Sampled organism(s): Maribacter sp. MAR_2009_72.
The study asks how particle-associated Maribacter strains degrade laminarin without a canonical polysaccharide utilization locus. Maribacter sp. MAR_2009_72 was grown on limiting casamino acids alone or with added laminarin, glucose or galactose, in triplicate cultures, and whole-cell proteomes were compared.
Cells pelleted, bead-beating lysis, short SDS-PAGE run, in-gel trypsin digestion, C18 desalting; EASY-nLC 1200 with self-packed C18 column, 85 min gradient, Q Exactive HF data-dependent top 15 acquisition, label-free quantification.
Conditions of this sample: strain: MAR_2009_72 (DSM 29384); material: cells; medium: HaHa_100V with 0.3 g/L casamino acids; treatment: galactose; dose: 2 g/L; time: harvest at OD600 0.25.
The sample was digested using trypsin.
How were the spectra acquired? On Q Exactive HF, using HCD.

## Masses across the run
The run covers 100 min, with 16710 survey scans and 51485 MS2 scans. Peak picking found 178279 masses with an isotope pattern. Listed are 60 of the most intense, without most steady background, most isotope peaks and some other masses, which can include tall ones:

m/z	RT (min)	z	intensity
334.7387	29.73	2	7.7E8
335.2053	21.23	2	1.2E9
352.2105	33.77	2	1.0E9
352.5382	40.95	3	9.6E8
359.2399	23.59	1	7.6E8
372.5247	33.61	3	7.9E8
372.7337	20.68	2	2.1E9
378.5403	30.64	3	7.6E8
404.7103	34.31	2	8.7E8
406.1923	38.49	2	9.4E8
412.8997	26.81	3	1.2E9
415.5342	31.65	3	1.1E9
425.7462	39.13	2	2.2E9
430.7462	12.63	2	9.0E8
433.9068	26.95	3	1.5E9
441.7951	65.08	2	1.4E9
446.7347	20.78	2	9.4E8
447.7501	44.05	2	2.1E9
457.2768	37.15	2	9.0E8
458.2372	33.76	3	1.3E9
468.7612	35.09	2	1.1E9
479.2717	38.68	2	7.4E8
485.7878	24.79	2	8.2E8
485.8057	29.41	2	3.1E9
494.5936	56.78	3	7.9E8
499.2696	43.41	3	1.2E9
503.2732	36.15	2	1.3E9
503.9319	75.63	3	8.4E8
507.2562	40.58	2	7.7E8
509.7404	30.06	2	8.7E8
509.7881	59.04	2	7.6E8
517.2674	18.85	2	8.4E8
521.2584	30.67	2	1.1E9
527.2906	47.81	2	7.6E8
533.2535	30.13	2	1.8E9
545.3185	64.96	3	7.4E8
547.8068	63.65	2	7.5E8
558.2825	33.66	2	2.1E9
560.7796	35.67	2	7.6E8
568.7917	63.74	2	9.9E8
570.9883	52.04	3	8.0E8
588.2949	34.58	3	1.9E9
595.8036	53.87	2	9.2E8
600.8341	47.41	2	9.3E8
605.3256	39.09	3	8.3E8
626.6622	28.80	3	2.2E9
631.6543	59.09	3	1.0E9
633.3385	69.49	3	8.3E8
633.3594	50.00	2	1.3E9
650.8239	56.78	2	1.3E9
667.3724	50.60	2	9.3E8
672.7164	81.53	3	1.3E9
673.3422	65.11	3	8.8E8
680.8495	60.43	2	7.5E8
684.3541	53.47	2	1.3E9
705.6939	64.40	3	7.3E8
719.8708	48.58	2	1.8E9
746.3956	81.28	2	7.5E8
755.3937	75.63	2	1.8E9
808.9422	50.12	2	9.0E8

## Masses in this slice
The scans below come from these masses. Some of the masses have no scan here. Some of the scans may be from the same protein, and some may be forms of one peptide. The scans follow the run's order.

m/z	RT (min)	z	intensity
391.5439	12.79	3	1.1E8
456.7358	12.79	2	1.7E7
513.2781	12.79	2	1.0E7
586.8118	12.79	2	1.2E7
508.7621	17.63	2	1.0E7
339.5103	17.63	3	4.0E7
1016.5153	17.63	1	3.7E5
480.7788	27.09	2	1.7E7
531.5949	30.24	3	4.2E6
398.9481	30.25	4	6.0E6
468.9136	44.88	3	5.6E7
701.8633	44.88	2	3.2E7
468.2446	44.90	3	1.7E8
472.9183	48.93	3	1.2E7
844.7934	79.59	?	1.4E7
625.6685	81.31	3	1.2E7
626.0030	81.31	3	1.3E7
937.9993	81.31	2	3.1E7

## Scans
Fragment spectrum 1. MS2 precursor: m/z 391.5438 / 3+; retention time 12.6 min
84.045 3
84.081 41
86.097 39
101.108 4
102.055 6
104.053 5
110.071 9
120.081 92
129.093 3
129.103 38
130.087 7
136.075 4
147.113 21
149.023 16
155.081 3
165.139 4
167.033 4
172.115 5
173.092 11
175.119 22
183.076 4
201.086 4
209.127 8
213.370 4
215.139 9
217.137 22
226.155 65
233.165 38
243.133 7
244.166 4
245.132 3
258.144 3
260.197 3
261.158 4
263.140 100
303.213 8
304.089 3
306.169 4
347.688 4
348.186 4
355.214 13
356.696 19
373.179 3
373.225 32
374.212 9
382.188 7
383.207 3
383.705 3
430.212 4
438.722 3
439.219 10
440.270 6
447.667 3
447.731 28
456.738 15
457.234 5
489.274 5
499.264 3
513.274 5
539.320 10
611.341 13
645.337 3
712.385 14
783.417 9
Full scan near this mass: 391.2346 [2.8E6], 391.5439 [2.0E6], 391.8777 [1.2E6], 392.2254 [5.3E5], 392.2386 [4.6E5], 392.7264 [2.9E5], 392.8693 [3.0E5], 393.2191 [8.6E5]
Peptide candidates:
  FLEATGNHKR [99%]
Source protein: Sugar phosphate isomerase/epimerase (SAMN05192545_3201, A0ABY0UW12, Maribacter dokdonensis)
What each peak is: 120.08 [immonium F], 84.08 [immonium K-NH3], 86.10 [immonium L/I], 233.17 [a2], 447.73 [y8-H2O++], 175.12 [y1], 356.70 [y6++], 456.74 [y8++], 712.39 [y6], 611.34 [y5], 110.07 [immonium H], 783.42 [y7], 303.21 [y2], 102.06 [immonium E], 440.27 [y3], 513.27 [y9++], 101.11 [immonium K], 348.19 [y6-NH3++], 261.16 [b2], 306.17 [y5++], 347.69 [y6-H2O++], 383.71 [y7-NH3++], 383.21 [y7-H2O++], 84.05 [immonium E-H2O]

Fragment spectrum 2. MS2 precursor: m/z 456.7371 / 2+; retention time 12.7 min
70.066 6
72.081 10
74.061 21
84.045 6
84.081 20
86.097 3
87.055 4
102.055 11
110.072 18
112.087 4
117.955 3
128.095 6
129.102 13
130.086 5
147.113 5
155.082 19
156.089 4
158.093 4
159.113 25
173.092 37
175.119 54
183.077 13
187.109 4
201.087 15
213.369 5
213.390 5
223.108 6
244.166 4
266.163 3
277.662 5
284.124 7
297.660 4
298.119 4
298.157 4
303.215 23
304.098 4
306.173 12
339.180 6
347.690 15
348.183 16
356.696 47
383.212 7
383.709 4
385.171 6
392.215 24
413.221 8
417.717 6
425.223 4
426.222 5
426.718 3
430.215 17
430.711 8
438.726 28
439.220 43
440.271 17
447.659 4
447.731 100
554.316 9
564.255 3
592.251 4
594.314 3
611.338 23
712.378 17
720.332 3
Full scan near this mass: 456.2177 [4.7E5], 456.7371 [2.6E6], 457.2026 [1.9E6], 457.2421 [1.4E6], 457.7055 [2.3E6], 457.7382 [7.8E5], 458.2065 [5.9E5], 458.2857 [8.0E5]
Compared with scan 1, this peptide measures about 260.15 Da lighter. The two peak together, so the shorter may have broken off the longer in the ion source. Shared peaks include that scan's y1, y2, y3, y5, y5++, y6 and y6++.
Peptide candidates:
  EATGNHKR [99%]
Source protein: Sugar phosphate isomerase/epimerase (SAMN05192545_3201, A0ABY0UW12, Maribacter dokdonensis)
What each peak is: 447.73 [prec-H2O++], 175.12 [y1], 356.70 [y6++], 173.09 [a2], 392.22 [y7++], 611.34 [y5], 303.22 [y2], 74.06 [immonium T], 84.08 [immonium K-NH3], 110.07 [immonium H], 440.27 [y3], 712.38 [y6], 348.18 [y6-NH3++], 201.09 [b2], 347.69 [y6-H2O++], 183.08 [b2-H2O], 306.17 [y5++], 102.06 [a1], 554.32 [y4], 284.12 [b3-H2O], 383.21 [y7-H2O++], 84.05 [immonium E-H2O], 277.66 [y4++], 297.66 [y5-NH3++], 87.06 [immonium N], 592.25 [b6-H2O], 112.09 [immonium R-NH3], 158.09 [y1-NH3], 594.31 [y5-NH3], 266.16 [internal HK]

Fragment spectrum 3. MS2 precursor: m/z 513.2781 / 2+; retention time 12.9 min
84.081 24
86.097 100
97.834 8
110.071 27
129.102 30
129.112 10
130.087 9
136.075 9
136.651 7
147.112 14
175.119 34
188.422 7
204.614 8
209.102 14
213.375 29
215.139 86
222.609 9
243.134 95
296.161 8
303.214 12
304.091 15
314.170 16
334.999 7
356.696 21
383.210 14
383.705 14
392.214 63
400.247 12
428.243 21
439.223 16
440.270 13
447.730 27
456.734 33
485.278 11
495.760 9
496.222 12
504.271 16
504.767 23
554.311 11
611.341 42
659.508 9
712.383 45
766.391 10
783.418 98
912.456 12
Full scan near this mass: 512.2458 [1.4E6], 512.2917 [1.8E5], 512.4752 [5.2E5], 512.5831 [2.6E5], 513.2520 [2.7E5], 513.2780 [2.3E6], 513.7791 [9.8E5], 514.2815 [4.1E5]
Relative to scan 2, this peptide measures about 113.08 Da heavier. The two peak together, so the shorter may have broken off the longer in the ion source. Recurring here: scan 2's y1, y2, y3, y4, y5, y6, y6++ and y7++. Moved by the same mass: that scan's b2 to 314.17 (b3 here).
Peptide candidates:
  LEATGNHKR [99%]
Source protein: Sugar phosphate isomerase/epimerase (SAMN05192545_3201, A0ABY0UW12, Maribacter dokdonensis)
What each peak is: 86.10 [immonium L/I], 783.42 [y7], 243.13 [b2], 215.14 [a2], 392.21 [y7++], 712.38 [y6], 611.34 [y5], 175.12 [y1], 456.73 [y8++], 447.73 [y8-H2O++], 110.07 [immonium H], 84.08 [immonium K-NH3], 504.77 [prec-NH3++], 356.70 [y6++], 504.27 [prec-H2O++], 314.17 [b3], 383.71 [y7-NH3++], 383.21 [y7-H2O++], 440.27 [y3], 303.21 [y2], 912.46 [y8], 554.31 [y4], 129.11 [immonium R], 766.39 [y7-NH3], 296.16 [b3-H2O]

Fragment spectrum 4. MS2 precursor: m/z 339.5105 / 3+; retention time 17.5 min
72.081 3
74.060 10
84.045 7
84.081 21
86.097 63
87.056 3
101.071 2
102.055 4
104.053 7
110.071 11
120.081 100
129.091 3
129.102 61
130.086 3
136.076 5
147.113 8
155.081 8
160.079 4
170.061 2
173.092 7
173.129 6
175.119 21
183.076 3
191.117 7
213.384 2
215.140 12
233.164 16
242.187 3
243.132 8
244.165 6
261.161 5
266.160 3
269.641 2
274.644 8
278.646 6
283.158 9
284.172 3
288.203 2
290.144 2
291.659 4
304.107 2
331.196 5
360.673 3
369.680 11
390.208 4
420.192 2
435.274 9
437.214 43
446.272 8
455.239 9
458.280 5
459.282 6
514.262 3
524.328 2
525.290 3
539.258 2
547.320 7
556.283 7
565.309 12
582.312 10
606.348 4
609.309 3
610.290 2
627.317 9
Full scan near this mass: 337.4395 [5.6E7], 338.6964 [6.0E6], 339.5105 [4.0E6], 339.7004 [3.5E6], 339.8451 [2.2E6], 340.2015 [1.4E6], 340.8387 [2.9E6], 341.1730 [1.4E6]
Against scan 1, the neutral mass is about 156.10 Da lighter. Shared peaks include scan 1's b2. Moved by the same mass, divided by the ion's charge: that scan's y2 to 147.11 (y1 here), y3 to 284.17 (y2 here), y5 to 455.24 (y4 here), y6 to 556.28 (y5 here), y6++ to 278.65 (y5++ here).
Peptide candidates:
  FLEATGNHK [99%]
Source protein: Sugar phosphate isomerase/epimerase (SAMN05192545_3201, A0ABY0UW12, Maribacter dokdonensis)
What each peak is: 120.08 [immonium F], 86.10 [immonium L/I], 129.10 [y1-H2O], 84.08 [immonium K-NH3], 233.16 [a2], 215.14 [internal LE-CO], 110.07 [immonium H], 369.68 [y7-H2O++], 74.06 [y1++], 627.32 [y6], 455.24 [y4], 147.11 [y1], 243.13 [internal LE], 155.08 [internal AT-H2O], 556.28 [y5], 84.05 [immonium E-H2O], 173.09 [internal AT], 278.65 [y5++], 261.16 [b2], 102.06 [immonium E], 390.21 [b3], 130.09 [y1-NH3], 87.06 [immonium N], 284.17 [y2], 609.31 [y6-H2O], 266.16 [y2-H2O], 269.64 [y5-H2O++], 539.26 [y5-NH3], 610.29 [y6-NH3]

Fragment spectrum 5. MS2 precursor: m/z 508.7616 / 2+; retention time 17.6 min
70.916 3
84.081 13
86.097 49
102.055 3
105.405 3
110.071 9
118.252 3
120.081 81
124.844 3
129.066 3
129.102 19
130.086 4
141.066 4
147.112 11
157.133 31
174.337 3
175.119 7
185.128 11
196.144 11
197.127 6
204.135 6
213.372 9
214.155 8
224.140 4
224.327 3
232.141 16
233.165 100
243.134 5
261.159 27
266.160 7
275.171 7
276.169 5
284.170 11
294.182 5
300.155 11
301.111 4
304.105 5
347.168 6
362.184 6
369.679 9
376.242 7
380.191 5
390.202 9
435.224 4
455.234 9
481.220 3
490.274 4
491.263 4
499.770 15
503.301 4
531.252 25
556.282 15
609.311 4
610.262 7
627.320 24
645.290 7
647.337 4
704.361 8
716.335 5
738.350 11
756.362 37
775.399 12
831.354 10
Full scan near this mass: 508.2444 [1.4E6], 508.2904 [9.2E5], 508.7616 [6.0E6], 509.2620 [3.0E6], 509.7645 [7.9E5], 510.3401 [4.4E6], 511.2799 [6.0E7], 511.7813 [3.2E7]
Same neutral mass as scan 4, at another charge and at about the same time. Shared peaks include that scan's b2, b3, y1, y2, y4, y5 and y6.
Peptide candidates:
  FLEATGNHK [99%]
Source protein: Sugar phosphate isomerase/epimerase (SAMN05192545_3201, A0ABY0UW12, Maribacter dokdonensis)
What each peak is: 233.17 [a2], 120.08 [immonium F], 86.10 [immonium L/I], 756.36 [y7], 261.16 [b2], 627.32 [y6], 129.10 [y1-H2O], 556.28 [y5], 84.08 [immonium K-NH3], 147.11 [y1], 284.17 [y2], 738.35 [y7-H2O], 455.23 [y4], 369.68 [y7-H2O++], 390.20 [b3], 110.07 [immonium H], 266.16 [y2-H2O], 243.13 [internal LE], 130.09 [y1-NH3], 435.22 [y8++], 609.31 [y6-H2O], 102.06 [immonium E]

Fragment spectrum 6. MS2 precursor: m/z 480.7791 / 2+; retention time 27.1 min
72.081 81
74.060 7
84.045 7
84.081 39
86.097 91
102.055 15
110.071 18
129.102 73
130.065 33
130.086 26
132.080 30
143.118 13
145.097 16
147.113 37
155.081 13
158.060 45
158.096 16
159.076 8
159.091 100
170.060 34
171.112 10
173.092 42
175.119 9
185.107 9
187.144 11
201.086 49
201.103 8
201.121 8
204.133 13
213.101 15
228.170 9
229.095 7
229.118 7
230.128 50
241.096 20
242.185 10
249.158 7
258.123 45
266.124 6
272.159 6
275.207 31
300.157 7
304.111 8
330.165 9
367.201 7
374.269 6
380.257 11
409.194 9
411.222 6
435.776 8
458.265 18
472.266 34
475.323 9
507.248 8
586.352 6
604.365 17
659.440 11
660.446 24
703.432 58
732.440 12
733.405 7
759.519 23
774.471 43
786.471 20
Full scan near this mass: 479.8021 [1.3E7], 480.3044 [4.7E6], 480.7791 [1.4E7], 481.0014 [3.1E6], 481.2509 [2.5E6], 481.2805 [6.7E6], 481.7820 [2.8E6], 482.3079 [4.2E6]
Peptide candidates:
  WAVETVKK [99%]
Source protein: Sugar phosphate isomerase/epimerase (SAMN05192545_3201, A0ABY0UW12, Maribacter dokdonensis)
What each peak is: 159.09 [immonium W], 72.08 [immonium V], 129.10 [y1-H2O], 703.43 [y6], 230.13 [a2], 258.12 [b2], 774.47 [y7], 84.08 [immonium K-NH3], 147.11 [y1], 472.27 [prec-NH3++], 275.21 [y2], 130.09 [y1-NH3], 604.37 [y5], 102.06 [immonium E], 330.17 [internal VET], 475.32 [y4], 74.06 [immonium T], 300.16 [internal AVE], 84.05 [immonium E-H2O], 586.35 [y5-H2O]

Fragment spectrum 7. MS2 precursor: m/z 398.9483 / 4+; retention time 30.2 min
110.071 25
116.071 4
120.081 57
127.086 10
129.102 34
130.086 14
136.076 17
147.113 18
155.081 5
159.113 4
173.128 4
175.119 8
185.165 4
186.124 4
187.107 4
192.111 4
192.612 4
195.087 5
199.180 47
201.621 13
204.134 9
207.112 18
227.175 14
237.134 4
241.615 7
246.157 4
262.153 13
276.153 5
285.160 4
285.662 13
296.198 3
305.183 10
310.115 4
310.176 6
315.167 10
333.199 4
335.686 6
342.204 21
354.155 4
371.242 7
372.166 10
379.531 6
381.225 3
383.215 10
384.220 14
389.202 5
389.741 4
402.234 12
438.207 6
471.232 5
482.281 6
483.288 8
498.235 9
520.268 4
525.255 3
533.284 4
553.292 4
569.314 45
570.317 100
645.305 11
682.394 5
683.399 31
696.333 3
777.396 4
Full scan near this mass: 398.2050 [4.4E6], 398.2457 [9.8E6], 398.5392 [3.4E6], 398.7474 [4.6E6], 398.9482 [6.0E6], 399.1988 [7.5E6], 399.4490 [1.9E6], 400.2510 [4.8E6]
Peptide candidates:
  SFHVKDSEFNPTGK [90%]
Source protein: Sugar phosphate isomerase/epimerase (SAMN05192545_3201, A0ABY0UW12, Maribacter dokdonensis)
What each peak is: 120.08 [immonium F], 129.10 [y1-H2O], 110.07 [immonium H], 207.11 [a2], 147.11 [y1], 130.09 [y1-NH3], 384.22 [y4-H2O], 201.62 [y4++], 402.23 [y4], 372.17 [b3], 305.18 [y3], 204.13 [y2], 471.23 [b4], 187.11 [y2-NH3], 186.12 [y2-H2O], 354.16 [b3-H2O]

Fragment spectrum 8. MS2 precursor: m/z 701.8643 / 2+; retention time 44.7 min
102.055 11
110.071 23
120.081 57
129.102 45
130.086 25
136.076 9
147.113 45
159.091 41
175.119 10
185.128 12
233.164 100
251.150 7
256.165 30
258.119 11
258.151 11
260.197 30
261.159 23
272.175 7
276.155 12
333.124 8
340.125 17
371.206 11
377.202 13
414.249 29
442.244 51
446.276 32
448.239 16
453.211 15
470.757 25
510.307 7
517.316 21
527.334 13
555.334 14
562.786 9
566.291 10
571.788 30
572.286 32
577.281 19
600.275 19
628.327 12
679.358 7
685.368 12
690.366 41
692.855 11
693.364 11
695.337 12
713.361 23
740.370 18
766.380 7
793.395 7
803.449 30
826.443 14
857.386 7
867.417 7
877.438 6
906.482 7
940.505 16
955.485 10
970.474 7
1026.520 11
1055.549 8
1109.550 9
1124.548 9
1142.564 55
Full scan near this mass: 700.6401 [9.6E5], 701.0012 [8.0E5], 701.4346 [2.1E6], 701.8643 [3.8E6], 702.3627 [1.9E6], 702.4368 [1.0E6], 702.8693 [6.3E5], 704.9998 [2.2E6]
Peptide candidates:
  FISDHIIEATEK [99%]
Source protein: Sugar phosphate isomerase/epimerase (SAMN05192545_3201, A0ABY0UW12, Maribacter dokdonensis)
What each peak is: 233.16 [a2], 120.08 [immonium F], 1142.56 [y10], 147.11 [y1], 129.10 [y1-H2O], 690.37 [y6], 572.29 [y10++ 13C], 803.45 [y7], 571.79 [y10++], 470.76 [y8++], 130.09 [y1-NH3], 261.16 [b2], 110.07 [immonium H], 713.36 [b6], 600.28 [b5], 577.28 [y5], 340.13 [internal SDH], 448.24 [y4], 940.51 [y8], 453.21 [internal ISDH], 826.44 [b7], 377.20 [y3], 628.33 [y11++], 685.37 [a6], 276.16 [y2], 692.86 [prec-H2O++], 1026.52 [b9], 102.06 [immonium E], 955.49 [b8], 1124.55 [y10-H2O], 1109.55 [b10-H2O], 562.79 [y10-H2O++], 251.15 [internal HI]

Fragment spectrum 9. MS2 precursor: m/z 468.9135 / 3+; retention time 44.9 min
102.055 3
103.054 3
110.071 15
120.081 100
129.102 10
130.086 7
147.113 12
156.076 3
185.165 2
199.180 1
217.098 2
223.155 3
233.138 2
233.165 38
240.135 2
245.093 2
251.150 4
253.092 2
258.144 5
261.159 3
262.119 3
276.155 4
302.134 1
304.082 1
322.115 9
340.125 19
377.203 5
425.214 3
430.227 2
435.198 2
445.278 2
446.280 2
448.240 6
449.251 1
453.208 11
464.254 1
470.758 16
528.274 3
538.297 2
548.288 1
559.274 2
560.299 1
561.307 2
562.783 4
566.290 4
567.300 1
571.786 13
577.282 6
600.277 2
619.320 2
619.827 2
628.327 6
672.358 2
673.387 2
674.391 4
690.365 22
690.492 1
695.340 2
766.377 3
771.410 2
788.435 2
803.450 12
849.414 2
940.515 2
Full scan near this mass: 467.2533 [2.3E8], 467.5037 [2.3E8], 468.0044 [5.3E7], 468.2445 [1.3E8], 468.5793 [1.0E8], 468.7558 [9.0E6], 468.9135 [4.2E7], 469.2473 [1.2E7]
Peptide candidates:
  FISDHIIEATEK with an M+2 precursor [99%]
Source protein: Sugar phosphate isomerase/epimerase (SAMN05192545_3201, A0ABY0UW12, Maribacter dokdonensis)
What each peak is: 120.08 [immonium F], 233.17 [a2], 690.37 [y6], 340.13 [internal SDH], 470.76 [y8++], 110.07 [immonium H], 571.79 [y10++], 803.45 [y7], 147.11 [y1], 453.21 [internal ISDH], 129.10 [y1-H2O], 322.12 [internal SDH-H2O], 130.09 [y1-NH3], 577.28 [y5], 448.24 [y4], 628.33 [y11++], 377.20 [y3], 258.14 [y2-H2O], 562.78 [y10-H2O++], 276.16 [y2], 251.15 [internal HI], 102.06 [immonium E], 223.16 [internal HI-CO], 261.16 [b2], 528.27 [y9++], 600.28 [b5], 253.09 [internal DH], 940.52 [y8], 619.83 [y11-H2O++ 13C], 559.27 [y5-H2O], 619.32 [y11-H2O++], 430.23 [y4-H2O], 672.36 [y6-H2O], 302.13 [internal EAT]

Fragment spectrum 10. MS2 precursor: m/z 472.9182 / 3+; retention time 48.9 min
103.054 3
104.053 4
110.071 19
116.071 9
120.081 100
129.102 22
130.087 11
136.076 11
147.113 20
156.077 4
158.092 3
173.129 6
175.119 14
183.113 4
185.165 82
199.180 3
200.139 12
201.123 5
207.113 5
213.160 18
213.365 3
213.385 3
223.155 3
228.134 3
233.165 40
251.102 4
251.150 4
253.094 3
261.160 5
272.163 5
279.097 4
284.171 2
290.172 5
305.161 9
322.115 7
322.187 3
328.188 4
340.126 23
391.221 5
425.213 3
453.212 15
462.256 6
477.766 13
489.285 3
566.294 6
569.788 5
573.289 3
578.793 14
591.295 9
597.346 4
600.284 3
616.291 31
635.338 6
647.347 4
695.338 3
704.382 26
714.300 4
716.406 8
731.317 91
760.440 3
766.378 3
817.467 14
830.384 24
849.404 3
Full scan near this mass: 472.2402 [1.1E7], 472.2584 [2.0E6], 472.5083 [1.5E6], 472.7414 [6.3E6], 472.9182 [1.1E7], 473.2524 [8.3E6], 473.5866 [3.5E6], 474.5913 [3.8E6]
Relative to scan 8, this peptide measures about 14.02 Da heavier. Shared peaks include that scan's b2, b5 and y1. Shifted by that mass: scan 8's y2 to 290.17, y3 to 391.22, y4 to 462.26, y5 to 591.30, y6 to 704.38.
Peptide candidates:
  FISDHIIEATE[+14.0157]K [90%]
Source protein: Sugar phosphate isomerase/epimerase (SAMN05192545_3201, A0ABY0UW12, Maribacter dokdonensis)
What each peak is: 120.08 [immonium F], 233.17 [a2], 704.38 [y6], 340.13 [internal SDH], 129.10 [y1-H2O], 147.11 [y1], 110.07 [immonium H], 453.21 [internal ISDH], 578.79 [y10++], 817.47 [y7], 477.77 [y8++], 130.09 [y1-NH3], 591.30 [y5], 322.12 [internal SDH-H2O], 462.26 [y4], 635.34 [y11++], 272.16 [y2-H2O], 290.17 [y2], 391.22 [y3], 569.79 [y10-H2O++], 261.16 [b2], 600.28 [b5], 573.29 [y5-H2O]

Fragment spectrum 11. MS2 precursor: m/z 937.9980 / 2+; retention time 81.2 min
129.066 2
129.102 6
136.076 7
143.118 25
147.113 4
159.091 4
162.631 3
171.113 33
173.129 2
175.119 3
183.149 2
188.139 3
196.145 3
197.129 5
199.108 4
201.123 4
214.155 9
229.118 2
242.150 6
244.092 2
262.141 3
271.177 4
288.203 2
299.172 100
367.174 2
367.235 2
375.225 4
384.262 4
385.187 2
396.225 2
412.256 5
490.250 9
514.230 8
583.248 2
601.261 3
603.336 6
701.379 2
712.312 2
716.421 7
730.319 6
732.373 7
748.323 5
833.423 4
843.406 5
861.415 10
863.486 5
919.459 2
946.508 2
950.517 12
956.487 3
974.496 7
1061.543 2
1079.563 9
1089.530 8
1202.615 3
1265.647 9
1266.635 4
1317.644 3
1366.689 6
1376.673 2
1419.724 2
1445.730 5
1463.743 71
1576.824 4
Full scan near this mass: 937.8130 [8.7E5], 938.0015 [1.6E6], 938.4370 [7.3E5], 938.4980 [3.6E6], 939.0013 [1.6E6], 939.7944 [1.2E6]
Peptide candidates:
  GIQIPTWESFLIDLDK [99%]
Source protein: Sugar phosphate isomerase/epimerase (SAMN05192545_3201, A0ABY0UW12, Maribacter dokdonensis)
What each peak is: 299.17 [b3], 1463.74 [y12], 171.11 [b2], 143.12 [a2], 950.52 [y8], 214.16 [internal IQ-CO], 1265.65 [y10], 1079.56 [y9], 490.25 [y4], 514.23 [internal PTWE], 732.37 [y12++], 716.42 [y6], 603.34 [y5], 129.10 [y1-H2O], 242.15 [internal IQ], 1366.69 [y11], 412.26 [b4], 1445.73 [y12-H2O], 863.49 [y7], 375.23 [y3], 271.18 [a3], 201.12 [internal ID-CO], 1576.82 [y13], 159.09 [immonium W], 199.11 [internal PT], 147.11 [y1], 384.26 [a4], 601.26 [internal PTWES], 262.14 [y2], 367.17 [internal PTW-H2O], 385.19 [internal PTW], 229.12 [internal ID], 1061.54 [y9-H2O]

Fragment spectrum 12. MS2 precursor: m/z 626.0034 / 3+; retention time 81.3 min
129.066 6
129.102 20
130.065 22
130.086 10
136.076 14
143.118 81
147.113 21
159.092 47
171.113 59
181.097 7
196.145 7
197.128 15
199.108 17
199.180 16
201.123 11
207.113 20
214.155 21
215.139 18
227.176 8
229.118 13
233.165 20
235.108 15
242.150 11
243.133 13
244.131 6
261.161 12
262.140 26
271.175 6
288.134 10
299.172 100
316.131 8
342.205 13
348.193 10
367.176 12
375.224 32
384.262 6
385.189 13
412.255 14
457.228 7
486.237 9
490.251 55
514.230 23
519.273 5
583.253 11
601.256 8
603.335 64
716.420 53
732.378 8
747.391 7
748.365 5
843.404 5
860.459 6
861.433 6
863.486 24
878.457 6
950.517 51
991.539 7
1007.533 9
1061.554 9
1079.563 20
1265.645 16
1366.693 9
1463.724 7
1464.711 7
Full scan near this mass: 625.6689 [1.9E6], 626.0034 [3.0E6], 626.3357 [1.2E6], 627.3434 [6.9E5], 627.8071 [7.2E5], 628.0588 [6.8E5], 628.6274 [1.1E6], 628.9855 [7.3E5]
Peptide candidates:
  GIQIPTWESFLIDLDK with an M+1 precursor [99%]
Source protein: Sugar phosphate isomerase/epimerase (SAMN05192545_3201, A0ABY0UW12, Maribacter dokdonensis)
What each peak is: 299.17 [b3], 143.12 [a2], 603.34 [y5], 171.11 [b2], 490.25 [y4], 716.42 [y6], 950.52 [y8], 159.09 [immonium W], 375.22 [y3], 262.14 [y2], 863.49 [y7], 514.23 [internal PTWE], 147.11 [y1], 214.16 [internal IQ-CO], 207.11 [internal SF-CO], 233.17 [internal FL-CO], 129.10 [y1-H2O], 1079.56 [y9], 199.11 [internal PT], 199.18 [internal LI-CO], 1265.65 [y10], 235.11 [internal SF], 412.26 [b4], 342.21 [internal LID], 229.12 [internal ID], 385.19 [internal PTW], 367.18 [internal PTW-H2O], 261.16 [internal FL], 242.15 [internal IQ], 201.12 [internal ID-CO], 348.19 [internal SFL], 288.13 [internal TW], 130.09 [y1-NH3], 1366.69 [y11], 1061.55 [y9-H2O], 316.13 [internal WE], 227.18 [internal LI], 732.38 [y12++], 181.10 [internal PT-H2O], 457.23 [internal IDLD], 384.26 [a4], 244.13 [y2-H2O], 271.18 [a3]

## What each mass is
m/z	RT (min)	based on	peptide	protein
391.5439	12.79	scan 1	FLEATGNHKR	Sugar phosphate isomerase/epimerase (A0ABY0UW12)
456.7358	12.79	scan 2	EATGNHKR	Sugar phosphate isomerase/epimerase (A0ABY0UW12)
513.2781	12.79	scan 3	LEATGNHKR	Sugar phosphate isomerase/epimerase (A0ABY0UW12)
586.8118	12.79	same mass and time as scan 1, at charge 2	FLEATGNHKR	Sugar phosphate isomerase/epimerase (A0ABY0UW12)
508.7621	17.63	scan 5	FLEATGNHK	Sugar phosphate isomerase/epimerase (A0ABY0UW12)
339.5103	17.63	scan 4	FLEATGNHK	Sugar phosphate isomerase/epimerase (A0ABY0UW12)
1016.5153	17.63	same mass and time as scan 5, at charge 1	FLEATGNHK	Sugar phosphate isomerase/epimerase (A0ABY0UW12)
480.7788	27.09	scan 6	WAVETVKK	Sugar phosphate isomerase/epimerase (A0ABY0UW12)
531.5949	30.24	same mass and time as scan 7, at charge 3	SFHVKDSEFNPTGK	Sugar phosphate isomerase/epimerase (A0ABY0UW12)
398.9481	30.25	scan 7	SFHVKDSEFNPTGK	Sugar phosphate isomerase/epimerase (A0ABY0UW12)
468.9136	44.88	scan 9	FISDHIIEATEK with an M+2 precursor	Sugar phosphate isomerase/epimerase (A0ABY0UW12)
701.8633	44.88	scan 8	FISDHIIEATEK	Sugar phosphate isomerase/epimerase (A0ABY0UW12)
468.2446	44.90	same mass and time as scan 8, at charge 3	FISDHIIEATEK	Sugar phosphate isomerase/epimerase (A0ABY0UW12)
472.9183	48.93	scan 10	FISDHIIEATE[+14.0157]K	Sugar phosphate isomerase/epimerase (A0ABY0UW12)
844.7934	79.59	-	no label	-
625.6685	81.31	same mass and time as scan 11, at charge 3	GIQIPTWESFLIDLDK	Sugar phosphate isomerase/epimerase (A0ABY0UW12)
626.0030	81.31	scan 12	GIQIPTWESFLIDLDK with an M+1 precursor	Sugar phosphate isomerase/epimerase (A0ABY0UW12)
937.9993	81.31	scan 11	GIQIPTWESFLIDLDK	Sugar phosphate isomerase/epimerase (A0ABY0UW12)

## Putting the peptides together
- Scans 1, 2, 3, 4, 5, 6, 7, 8, 9, 10, 11 and 12: 8 peptides of Sugar phosphate isomerase/epimerase (SAMN05192545_3201, A0ABY0UW12, Maribacter dokdonensis). These scans cover residues 38-53, 115-122, 202-211, 241-254 and 318-329 of its 350 residues.